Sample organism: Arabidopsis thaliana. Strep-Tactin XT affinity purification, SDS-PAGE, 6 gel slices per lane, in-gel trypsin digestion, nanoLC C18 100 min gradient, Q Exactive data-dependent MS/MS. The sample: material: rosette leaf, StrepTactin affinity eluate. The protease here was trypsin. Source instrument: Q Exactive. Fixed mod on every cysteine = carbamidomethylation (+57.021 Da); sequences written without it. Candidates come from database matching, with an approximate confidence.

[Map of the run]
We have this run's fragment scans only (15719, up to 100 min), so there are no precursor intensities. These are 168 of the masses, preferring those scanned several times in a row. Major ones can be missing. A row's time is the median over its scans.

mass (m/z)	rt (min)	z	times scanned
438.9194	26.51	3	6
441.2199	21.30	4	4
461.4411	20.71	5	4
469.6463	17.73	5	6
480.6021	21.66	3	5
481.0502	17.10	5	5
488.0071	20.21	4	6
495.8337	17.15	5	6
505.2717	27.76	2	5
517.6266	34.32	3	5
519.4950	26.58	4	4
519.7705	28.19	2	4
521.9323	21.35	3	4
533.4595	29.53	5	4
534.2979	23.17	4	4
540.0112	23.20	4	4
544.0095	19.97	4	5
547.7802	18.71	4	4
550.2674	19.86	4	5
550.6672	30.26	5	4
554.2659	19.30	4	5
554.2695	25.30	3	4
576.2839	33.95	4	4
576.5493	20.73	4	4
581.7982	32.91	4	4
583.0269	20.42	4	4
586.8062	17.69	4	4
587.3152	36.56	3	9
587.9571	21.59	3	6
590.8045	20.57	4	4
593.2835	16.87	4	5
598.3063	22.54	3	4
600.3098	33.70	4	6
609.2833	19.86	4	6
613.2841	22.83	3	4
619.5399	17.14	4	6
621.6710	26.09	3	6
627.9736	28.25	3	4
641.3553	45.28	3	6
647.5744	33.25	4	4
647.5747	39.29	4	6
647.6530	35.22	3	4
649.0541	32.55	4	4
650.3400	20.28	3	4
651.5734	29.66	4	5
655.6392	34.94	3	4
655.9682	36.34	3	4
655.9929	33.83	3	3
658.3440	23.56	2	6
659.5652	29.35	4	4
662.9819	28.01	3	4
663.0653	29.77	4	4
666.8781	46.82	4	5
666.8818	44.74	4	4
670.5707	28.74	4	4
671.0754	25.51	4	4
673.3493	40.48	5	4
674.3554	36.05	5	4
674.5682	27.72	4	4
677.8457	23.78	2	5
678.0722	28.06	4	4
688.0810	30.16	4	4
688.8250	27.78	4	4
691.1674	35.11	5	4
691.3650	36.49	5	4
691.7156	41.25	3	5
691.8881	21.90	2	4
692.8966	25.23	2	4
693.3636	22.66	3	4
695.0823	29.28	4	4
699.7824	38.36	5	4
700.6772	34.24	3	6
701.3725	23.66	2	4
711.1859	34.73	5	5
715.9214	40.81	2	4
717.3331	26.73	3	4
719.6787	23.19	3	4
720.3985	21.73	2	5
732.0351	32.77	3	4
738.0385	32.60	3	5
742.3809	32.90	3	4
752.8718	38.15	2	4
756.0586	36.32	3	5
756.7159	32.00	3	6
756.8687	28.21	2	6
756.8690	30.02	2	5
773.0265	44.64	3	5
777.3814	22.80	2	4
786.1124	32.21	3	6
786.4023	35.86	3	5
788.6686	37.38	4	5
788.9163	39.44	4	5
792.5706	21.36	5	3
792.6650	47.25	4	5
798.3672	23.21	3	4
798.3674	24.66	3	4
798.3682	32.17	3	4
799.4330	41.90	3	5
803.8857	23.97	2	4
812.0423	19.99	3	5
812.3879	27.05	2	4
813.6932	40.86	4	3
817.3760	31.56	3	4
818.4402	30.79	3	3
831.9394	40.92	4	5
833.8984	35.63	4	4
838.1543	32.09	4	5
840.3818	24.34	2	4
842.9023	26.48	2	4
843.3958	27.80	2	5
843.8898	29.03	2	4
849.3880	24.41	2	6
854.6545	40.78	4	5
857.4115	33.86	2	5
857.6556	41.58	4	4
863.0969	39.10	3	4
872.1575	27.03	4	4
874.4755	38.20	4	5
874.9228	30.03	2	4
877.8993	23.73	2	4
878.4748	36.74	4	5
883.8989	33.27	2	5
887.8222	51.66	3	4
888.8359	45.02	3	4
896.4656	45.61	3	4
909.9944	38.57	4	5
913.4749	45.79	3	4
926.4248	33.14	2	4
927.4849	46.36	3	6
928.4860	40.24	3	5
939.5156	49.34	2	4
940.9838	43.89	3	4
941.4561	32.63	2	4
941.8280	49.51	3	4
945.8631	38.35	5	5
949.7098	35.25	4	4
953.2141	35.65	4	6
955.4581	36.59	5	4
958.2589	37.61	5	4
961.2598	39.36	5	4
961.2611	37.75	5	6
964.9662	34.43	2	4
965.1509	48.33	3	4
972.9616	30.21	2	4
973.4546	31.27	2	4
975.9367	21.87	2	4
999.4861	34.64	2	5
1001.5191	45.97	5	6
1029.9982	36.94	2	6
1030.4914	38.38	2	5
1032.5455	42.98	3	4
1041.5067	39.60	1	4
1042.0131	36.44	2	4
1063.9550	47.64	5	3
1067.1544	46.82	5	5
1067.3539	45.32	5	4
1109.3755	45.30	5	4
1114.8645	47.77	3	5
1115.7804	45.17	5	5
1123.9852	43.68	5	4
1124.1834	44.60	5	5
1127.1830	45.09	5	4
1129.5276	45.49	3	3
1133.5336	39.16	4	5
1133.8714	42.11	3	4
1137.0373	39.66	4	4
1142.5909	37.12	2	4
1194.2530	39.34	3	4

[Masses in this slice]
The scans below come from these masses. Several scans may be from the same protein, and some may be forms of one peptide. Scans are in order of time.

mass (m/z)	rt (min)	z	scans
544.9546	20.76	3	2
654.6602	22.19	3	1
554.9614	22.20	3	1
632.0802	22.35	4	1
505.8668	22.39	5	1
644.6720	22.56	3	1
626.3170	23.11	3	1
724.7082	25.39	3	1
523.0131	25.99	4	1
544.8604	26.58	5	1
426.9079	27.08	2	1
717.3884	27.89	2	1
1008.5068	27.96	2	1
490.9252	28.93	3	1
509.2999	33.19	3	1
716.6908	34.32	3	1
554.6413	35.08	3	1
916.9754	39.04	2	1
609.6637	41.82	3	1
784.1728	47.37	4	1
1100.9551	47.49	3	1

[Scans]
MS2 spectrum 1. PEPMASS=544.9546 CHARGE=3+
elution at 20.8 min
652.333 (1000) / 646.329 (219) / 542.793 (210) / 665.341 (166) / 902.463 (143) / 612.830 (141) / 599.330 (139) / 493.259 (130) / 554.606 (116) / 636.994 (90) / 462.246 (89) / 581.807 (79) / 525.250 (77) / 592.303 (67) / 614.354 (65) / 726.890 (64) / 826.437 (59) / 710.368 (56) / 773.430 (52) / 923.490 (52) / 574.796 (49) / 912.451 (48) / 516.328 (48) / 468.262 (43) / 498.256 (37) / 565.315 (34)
Interpreted peaks: y5 614.354, y7 826.437, y8 923.490, y8++ 462.246, b6 710.368, b4-H2O 493.259
Leading candidate: LLM(ox)HAQPPDPELQK
Match probability: 60%
Other possibilities: something else (40%)

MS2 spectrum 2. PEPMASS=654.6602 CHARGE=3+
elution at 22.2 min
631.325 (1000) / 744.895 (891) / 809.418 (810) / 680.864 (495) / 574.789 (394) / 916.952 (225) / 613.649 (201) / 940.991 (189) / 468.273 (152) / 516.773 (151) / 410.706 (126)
Interpreted peaks: y10++ 574.789, y11++ 631.325, y12++ 680.864, y13++ 744.895, y14++ 809.418, y16++ 916.952
Leading candidate: ESQEQVLSLSASQREDR
Match probability: 90%
Other possibilities: none in contention

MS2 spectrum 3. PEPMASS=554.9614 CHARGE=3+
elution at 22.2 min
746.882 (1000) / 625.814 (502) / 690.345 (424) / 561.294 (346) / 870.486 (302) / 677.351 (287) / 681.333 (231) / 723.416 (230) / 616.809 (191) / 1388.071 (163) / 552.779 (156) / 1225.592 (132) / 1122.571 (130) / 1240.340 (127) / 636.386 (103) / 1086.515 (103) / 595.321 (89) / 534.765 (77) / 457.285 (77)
Interpreted peaks: y5 636.386, y6 723.416, y7 870.486, y10++ 561.294, y11++ 625.814, y12++ 690.345, y13++ 746.882, y10-NH3++ 552.779, y11-H2O++ 616.809, y12-H2O++ 681.333
Leading candidate: AVLEEGGHFSGIYRK
Match probability: 99%
Other possibilities: none in contention

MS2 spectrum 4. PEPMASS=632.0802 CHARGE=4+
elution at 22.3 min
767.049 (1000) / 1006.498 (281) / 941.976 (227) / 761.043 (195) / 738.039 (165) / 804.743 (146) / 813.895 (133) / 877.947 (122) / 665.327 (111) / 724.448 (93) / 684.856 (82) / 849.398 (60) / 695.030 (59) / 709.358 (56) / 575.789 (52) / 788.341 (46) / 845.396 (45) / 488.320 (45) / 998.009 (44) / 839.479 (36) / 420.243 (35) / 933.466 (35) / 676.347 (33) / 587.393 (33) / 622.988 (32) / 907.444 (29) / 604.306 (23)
Interpreted peaks: y4 488.320, y5 587.393, y6 724.448, y7 839.479, y7++ 420.243, y12++ 684.856, y14++ 813.895, y15++ 877.947, y16++ 941.976, y17++ 1006.498, y19+++ 738.039, y20+++ 767.049, y21+++ 804.743, y12-NH3++ 676.347, y16-NH3++ 933.466
Leading candidate: IISSIEQKEESRGNDDHVSLIR
Match probability: 99%
Other possibilities: none in contention

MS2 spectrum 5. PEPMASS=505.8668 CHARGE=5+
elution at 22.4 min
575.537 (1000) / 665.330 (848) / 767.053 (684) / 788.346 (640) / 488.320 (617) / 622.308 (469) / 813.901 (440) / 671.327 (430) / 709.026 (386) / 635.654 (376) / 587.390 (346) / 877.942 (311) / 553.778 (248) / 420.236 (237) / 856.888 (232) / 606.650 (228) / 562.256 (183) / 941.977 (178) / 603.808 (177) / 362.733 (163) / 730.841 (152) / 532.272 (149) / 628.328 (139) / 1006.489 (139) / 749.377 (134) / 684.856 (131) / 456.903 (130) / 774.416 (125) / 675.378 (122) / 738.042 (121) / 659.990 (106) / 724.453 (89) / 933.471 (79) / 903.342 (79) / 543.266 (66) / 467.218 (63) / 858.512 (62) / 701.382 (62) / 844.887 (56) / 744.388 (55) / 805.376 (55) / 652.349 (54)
Same neutral mass as scan 4, at another charge and at about the same time. Recurring here: scan 4's y7++, y12++, y14++, y15++, y16++, y17++, y19+++ and y20+++.
Interpreted peaks: y4 488.320, y5 587.390, y6 724.453, y6++ 362.733, y7++ 420.236, y12++ 684.856, y12+++ 456.903, y13++ 749.377, y14++ 813.901, y15++ 877.942, y16++ 941.977, y16+++ 628.328, y17++ 1006.489, y17+++ 671.327, y18+++ 709.026, y19+++ 738.042, y20+++ 767.053, y14-NH3++ 805.376, y16-NH3++ 933.471
Leading candidate: IISSIEQKEESRGNDDHVSLIR
Match probability: 99%
Other possibilities: none in contention

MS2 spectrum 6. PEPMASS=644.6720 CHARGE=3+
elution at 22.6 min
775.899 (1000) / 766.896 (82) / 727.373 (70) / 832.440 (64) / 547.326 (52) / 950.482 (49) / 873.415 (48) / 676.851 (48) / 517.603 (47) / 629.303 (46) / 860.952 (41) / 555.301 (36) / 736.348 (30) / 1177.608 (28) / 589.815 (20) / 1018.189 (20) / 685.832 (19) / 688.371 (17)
Interpreted peaks: y11++ 589.815, y13++ 676.851, y14++ 727.373, y15++ 775.899, y16++ 832.440, y16+++ 555.301, y17++ 860.952, y15-H2O++ 766.896
Leading candidate: NPGIPTSSSTSTGFVRPAR
Match probability: 90%
Other possibilities: none in contention

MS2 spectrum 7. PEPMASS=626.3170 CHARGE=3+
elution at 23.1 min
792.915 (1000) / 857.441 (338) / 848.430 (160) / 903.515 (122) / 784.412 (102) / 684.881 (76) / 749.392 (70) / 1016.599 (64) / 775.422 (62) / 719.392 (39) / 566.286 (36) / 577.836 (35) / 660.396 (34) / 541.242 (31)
Interpreted peaks: y6 660.396, y7 775.422, y8 903.515, y9 1016.599, y12++ 684.881, y13++ 749.392, y14++ 792.915, y15++ 857.441, y14-NH3++ 784.412, y15-H2O++ 848.430
Leading candidate: YESENTHLKDELLSAK
Match probability: 99%
Other possibilities: none in contention

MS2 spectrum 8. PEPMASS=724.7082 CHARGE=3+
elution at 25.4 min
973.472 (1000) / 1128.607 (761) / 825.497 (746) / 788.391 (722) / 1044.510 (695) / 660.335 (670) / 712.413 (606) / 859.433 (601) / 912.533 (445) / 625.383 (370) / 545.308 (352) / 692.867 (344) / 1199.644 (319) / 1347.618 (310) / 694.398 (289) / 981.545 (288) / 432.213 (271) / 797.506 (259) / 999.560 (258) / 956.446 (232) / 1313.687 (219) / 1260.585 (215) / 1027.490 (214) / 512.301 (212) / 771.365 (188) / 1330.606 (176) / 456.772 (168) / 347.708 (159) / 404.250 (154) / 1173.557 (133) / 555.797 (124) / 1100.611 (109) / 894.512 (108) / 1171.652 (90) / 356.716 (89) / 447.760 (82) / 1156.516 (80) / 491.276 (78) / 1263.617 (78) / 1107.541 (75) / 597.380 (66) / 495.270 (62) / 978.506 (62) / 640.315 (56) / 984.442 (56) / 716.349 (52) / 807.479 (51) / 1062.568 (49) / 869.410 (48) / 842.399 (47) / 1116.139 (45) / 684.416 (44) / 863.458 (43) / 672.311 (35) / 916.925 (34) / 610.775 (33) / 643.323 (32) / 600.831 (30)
Interpreted peaks: y4 545.308, y5 660.335, y6 788.391, y7 859.433, y8 973.472, y9 1044.510, y10 1173.557, y11 1260.585, y12 1347.618, b4 512.301, b5 625.383, b6 712.413, b6++ 356.716, b7 825.497, b8 912.533, b8++ 456.772, b9 999.560, b10 1128.607, b11 1199.644, b12 1313.687, b13++ 692.867, y6-NH3 771.365, y7-NH3 842.399, y8-NH3 956.446, y9-NH3 1027.490, y10-NH3 1156.516, y12-NH3 1330.606, b4-NH3 495.270, b6-H2O 694.398, b6-H2O++ 347.708, b7-H2O 807.479, b7-H2O++ 404.250, b8-H2O 894.512, b8-H2O++ 447.760, b9-H2O 981.545, b9-H2O++ 491.276, b10-H2O++ 555.797, a6 684.416, a7 797.506, a10 1100.611, a11 1171.652
Leading candidate: RLNQLSISSEANAQDIEQR
Match probability: 99%
Other possibilities: none in contention

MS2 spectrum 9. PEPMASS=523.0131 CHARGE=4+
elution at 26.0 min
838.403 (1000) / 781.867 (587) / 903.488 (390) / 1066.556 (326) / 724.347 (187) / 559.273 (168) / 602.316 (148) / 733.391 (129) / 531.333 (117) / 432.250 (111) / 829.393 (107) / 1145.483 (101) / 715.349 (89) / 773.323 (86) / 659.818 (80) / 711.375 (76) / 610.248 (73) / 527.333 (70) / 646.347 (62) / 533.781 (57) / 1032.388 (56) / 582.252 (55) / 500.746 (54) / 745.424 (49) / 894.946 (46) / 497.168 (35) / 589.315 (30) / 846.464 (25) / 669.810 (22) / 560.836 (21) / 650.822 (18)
Interpreted peaks: y3 432.250, y4 531.333, y5 646.347, y6 733.391, y7 846.464, y8 903.488, y9 1066.556, y9++ 533.781, y10++ 602.316, y11++ 659.818, y12++ 724.347, y13++ 781.867, y14++ 838.403, y14+++ 559.273, y15++ 894.946, b15++ 829.393, y11-H2O++ 650.822, y12-H2O++ 715.349, b12-H2O++ 669.810, internal DEDH 497.168
Leading candidate: AQTILDEDHYGLSDVKER
Match probability: 99%
Other possibilities: none in contention

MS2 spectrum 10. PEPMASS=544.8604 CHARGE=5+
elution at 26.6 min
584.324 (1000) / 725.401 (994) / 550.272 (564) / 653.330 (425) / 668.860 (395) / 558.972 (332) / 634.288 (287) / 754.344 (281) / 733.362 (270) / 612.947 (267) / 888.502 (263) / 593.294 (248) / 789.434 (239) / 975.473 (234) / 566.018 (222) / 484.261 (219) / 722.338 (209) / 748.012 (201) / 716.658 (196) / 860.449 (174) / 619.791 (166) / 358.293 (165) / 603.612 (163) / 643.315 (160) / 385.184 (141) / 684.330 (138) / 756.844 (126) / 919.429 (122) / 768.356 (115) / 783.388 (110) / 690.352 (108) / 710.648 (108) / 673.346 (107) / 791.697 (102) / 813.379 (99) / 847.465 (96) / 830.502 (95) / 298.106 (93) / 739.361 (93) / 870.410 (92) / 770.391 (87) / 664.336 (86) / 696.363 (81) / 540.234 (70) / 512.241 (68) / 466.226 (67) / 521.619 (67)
Interpreted peaks: none made
Leading candidate: unidentified

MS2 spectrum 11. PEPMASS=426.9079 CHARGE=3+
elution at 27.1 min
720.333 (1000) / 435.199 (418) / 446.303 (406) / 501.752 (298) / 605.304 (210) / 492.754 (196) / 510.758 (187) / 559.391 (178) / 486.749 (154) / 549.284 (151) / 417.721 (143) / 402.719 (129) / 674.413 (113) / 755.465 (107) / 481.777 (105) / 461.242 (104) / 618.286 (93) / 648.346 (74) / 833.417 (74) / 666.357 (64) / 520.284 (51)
Interpreted peaks: y4 446.303, y5 559.391, y6 674.413, b3 435.199, b5 605.304, b6 720.333, b7 833.417
Leading candidate: YRDLGDLSIVK
Match probability: 90%
Other possibilities: none in contention

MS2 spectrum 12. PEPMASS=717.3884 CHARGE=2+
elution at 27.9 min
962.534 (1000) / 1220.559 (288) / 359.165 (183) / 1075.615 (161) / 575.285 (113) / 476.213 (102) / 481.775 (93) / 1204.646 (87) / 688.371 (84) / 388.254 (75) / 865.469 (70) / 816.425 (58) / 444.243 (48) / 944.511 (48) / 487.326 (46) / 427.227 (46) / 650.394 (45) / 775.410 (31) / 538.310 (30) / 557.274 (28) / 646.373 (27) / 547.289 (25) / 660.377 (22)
Interpreted peaks: y3 388.254, y4 487.326, y5 650.394, y7 865.469, y8 962.534, y8++ 481.775, y9 1075.615, y9++ 538.310, y10 1204.646, y8-H2O 944.511, internal PSQY 476.213, internal PSQYV 575.285, internal PSQYVL 688.371
Leading candidate: SAAELPSQYVLQK
Match probability: 99%
Other possibilities: none in contention

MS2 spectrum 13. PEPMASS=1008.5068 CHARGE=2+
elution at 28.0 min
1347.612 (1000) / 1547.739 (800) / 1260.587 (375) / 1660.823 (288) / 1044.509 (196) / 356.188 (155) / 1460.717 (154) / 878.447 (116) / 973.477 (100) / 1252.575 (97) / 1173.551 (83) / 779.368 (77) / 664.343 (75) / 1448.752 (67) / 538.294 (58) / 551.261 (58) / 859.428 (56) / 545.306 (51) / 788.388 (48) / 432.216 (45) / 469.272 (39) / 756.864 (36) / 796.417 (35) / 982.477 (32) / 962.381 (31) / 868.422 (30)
Compared with scan 8, the neutral mass is about 156.10 Da lighter. Recurring here: that scan's y4, y6, y7, y8, y9, y10, y11 and y12. Shifted by that mass: that scan's b4 to 356.188 (b3 here), b5 to 469.272 (b4 here).
Interpreted peaks: y3 432.216, y4 545.306, y6 788.388, y7 859.428, y8 973.477, y9 1044.509, y10 1173.551, y11 1260.587, y12 1347.612, y13 1460.717, y14 1547.739, y15 1660.823, b3 356.188, b4 469.272, b5-H2O 538.294
Leading candidate: LNQLSISSEANAQDIEQR
Match probability: 99%
Other possibilities: none in contention

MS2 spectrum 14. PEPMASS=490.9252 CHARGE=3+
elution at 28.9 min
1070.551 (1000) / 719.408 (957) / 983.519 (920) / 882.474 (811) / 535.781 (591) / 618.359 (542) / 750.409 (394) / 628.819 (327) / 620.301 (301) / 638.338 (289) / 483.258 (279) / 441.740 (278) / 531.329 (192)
Interpreted peaks: y4 531.329, y5 618.359, y6 719.408, y7 882.474, y7++ 441.740, y8 983.519, y9 1070.551, y9++ 535.781, y10++ 628.819, y8-H2O++ 483.258, y10-NH3++ 620.301
Leading candidate: TLWSTYTSIKDR
Match probability: 99%
Other possibilities: none in contention

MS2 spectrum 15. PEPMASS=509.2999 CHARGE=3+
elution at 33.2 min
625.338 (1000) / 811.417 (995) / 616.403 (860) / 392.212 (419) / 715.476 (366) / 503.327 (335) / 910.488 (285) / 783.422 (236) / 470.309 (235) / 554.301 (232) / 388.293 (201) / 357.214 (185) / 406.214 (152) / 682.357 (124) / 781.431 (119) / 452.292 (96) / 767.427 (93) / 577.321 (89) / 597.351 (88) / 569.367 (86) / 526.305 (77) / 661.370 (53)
Interpreted peaks: y3 388.293, y4 503.327, y5 616.403, y6 715.476, b4 554.301, b5 625.338, b6 811.417, b6++ 406.214, b7 910.488, a4 526.305, a6 783.422, internal LDK 357.214, internal K(me2)YAW 577.321
Leading candidate: SFK(me2)YAWVLDKLK
Match probability: 85%
Other possibilities: something else (15%)

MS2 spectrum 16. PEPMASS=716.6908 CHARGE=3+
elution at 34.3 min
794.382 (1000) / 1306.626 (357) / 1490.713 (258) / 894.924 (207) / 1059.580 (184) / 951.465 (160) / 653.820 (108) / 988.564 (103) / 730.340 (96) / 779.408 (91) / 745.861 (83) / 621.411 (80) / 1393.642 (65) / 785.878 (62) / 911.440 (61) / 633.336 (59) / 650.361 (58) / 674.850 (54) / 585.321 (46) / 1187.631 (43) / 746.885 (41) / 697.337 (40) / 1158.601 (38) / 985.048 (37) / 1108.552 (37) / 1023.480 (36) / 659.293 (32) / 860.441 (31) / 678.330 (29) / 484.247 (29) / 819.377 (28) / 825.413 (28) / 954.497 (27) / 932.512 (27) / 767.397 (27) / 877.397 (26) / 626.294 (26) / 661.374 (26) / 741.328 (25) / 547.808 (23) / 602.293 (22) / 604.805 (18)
Interpreted peaks: y6 779.408, y8 1023.480, y10 1306.626, y10++ 653.820, y11 1393.642, y11++ 697.337, y12 1490.713, y12++ 745.861, y13++ 794.382, y16++ 894.924, y17++ 951.465, y13-NH3++ 785.878
Leading candidate: FVLGGSPPSPWEDFQSNRK
Match probability: 90%
Other possibilities: none in contention

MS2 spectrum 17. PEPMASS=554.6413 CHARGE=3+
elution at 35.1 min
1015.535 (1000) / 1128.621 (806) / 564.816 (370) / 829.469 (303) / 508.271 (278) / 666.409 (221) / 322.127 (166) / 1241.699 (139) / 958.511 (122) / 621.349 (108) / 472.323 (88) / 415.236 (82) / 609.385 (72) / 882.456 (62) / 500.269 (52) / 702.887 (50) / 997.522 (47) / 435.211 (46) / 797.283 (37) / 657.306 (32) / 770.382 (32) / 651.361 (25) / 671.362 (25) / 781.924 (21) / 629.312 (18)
Interpreted peaks: y4 472.323, y5 609.385, y6 666.409, y7 829.469, y7++ 415.236, y8 958.511, y9 1015.535, y9++ 508.271, y10 1128.621, y10++ 564.816, y11 1241.699, y11++ 621.349, y12++ 702.887, y14++ 781.924, y9-H2O 997.522
Leading candidate: VSAYILGEYGHLLAR
Match probability: 99%
Other possibilities: none in contention

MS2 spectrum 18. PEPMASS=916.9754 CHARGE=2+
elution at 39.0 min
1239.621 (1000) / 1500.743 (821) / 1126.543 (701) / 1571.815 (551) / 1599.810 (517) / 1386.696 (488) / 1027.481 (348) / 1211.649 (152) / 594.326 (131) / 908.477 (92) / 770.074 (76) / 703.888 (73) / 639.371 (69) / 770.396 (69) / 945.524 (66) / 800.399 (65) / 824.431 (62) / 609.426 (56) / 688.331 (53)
Interpreted peaks: y5 594.326, y11++ 639.371, y12++ 703.888, b9 1027.481, b10 1126.543, b11 1239.621, b12 1386.696, b13 1500.743, b14 1599.810, b14++ 800.399, a14 1571.815, precursor-NH3++ 908.477
Leading candidate: (pyro)-QLSDELRSDVIFNVSK
Match probability: 99%
Other possibilities: none in contention

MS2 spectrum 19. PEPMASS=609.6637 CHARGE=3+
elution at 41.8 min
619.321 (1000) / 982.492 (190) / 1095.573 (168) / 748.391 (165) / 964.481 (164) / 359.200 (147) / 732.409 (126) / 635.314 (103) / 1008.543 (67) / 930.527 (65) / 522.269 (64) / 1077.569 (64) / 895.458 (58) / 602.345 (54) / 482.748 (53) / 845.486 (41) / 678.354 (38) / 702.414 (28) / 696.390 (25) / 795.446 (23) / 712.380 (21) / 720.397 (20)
Interpreted peaks: y3 359.200, y4 522.269, y5 619.321, y6 732.409, y7 845.486, b6 748.391, b7 895.458, b8 982.492, b9 1095.573, b8-H2O 964.481, b8-H2O++ 482.748, b9-H2O 1077.569, a6 720.397
Leading candidate: KYEDVLFSLLPYPSR
Match probability: 99%
Other possibilities: none in contention

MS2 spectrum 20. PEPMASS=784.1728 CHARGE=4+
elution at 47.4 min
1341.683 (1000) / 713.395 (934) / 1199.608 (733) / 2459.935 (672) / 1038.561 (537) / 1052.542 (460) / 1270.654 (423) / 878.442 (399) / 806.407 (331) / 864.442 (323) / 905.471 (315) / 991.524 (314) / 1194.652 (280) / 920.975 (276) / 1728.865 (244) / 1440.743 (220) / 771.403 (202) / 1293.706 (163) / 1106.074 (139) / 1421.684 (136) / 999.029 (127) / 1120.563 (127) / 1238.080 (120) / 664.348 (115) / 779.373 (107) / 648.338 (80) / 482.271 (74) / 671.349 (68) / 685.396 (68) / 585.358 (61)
Interpreted peaks: y5 648.338, y7 806.407, y8 905.471, y9 1052.542, y10 1199.608, y11 1270.654, y12 1341.683, y12++ 671.349, y13 1440.743, y14++ 771.403, y16++ 864.442, y17++ 920.975, y19++ 999.029, y21++ 1106.074, b6 713.395, b9 1038.561, b11 1194.652, b12 1293.706, a6 685.396
Leading candidate: LRDLSQPIDVGVLDATVAAFFVTGSKEER
Match probability: 99%
Other possibilities: none in contention

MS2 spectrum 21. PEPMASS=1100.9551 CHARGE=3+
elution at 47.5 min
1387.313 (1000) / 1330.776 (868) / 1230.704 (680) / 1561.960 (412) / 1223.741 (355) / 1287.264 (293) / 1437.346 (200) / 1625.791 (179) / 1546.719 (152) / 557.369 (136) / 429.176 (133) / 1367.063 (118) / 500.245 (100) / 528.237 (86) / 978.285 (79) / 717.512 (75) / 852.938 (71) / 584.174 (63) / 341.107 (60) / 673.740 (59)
Interpreted peaks: y5 557.369, y12 1223.741, y15 1561.960, y24++ 1230.704, y25++ 1287.264, y26++ 1330.776, y27++ 1387.313, b4 429.176, b5 528.237, b3-NH3 341.107, a5 500.245
Leading candidate: NQDAVISIADEALQSALPLKPGAQVTLPVTLK
Match probability: 90%
Other possibilities: none in contention

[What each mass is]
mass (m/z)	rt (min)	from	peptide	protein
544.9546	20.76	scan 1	LLM(ox)HAQPPDPELQK (uncertain)	ALPHA-ADR (or a close relative), if the peptide is right
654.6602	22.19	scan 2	ESQEQVLSLSASQREDR	VIP1
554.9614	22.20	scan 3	AVLEEGGHFSGIYRK	VIP1 (or a close relative)
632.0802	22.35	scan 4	IISSIEQKEESRGNDDHVSLIR	GRF1
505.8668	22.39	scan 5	IISSIEQKEESRGNDDHVSLIR	GRF1
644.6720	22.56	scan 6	NPGIPTSSSTSTGFVRPAR	NOT1
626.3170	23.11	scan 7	YESENTHLKDELLSAK	WIT1/2 N-terminal helical bundle domain-containing protein (A0A178VW20)
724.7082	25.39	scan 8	RLNQLSISSEANAQDIEQR	DNA topoisomerase (F4JRX3)
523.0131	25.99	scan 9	AQTILDEDHYGLSDVKER	LON1
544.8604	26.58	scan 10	unlabelled	-
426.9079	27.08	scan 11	YRDLGDLSIVK	EMB2765 (A0A178VV92)
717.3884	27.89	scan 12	SAAELPSQYVLQK	SEC24B
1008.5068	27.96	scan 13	LNQLSISSEANAQDIEQR	DNA topoisomerase (F4JRX3)
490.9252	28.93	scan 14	TLWSTYTSIKDR	EDD1
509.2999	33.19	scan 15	SFK(me2)YAWVLDKLK	A1
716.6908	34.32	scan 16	FVLGGSPPSPWEDFQSNRK	TRS120
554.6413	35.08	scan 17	VSAYILGEYGHLLAR	ALPHA-ADR (or a close relative)
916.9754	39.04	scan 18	(pyro)-QLSDELRSDVIFNVSK	DXS
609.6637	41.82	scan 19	KYEDVLFSLLPYPSR	DNA topoisomerase (F4JRX3)
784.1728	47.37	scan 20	LRDLSQPIDVGVLDATVAAFFVTGSKEER	XPO1
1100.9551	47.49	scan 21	NQDAVISIADEALQSALPLKPGAQVTLPVTLK	TRS120

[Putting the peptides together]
- Scans 2 and 3: 2 peptides of Inositol hexakisphosphate and diphosphoinositol-pentakisphosphate kinase VIP1 (VIP1, F4J8C6). These scans cover residues 453-467 and 810-826 of its 1050 residues. 1 of the peptides could also come from a close relative.
- Scans 8, 13 and 19: 3 peptides of DNA topoisomerase (At4g31210, F4JRX3). These scans cover residues 693-711 and 1071-1085 of its 1284 residues.
- Scans 16 and 21: 2 peptides of Trafficking protein particle complex II-specific subunit 120 homolog (TRS120, Q9FY61). These scans cover residues 72-90 and 740-771 of its 1186 residues.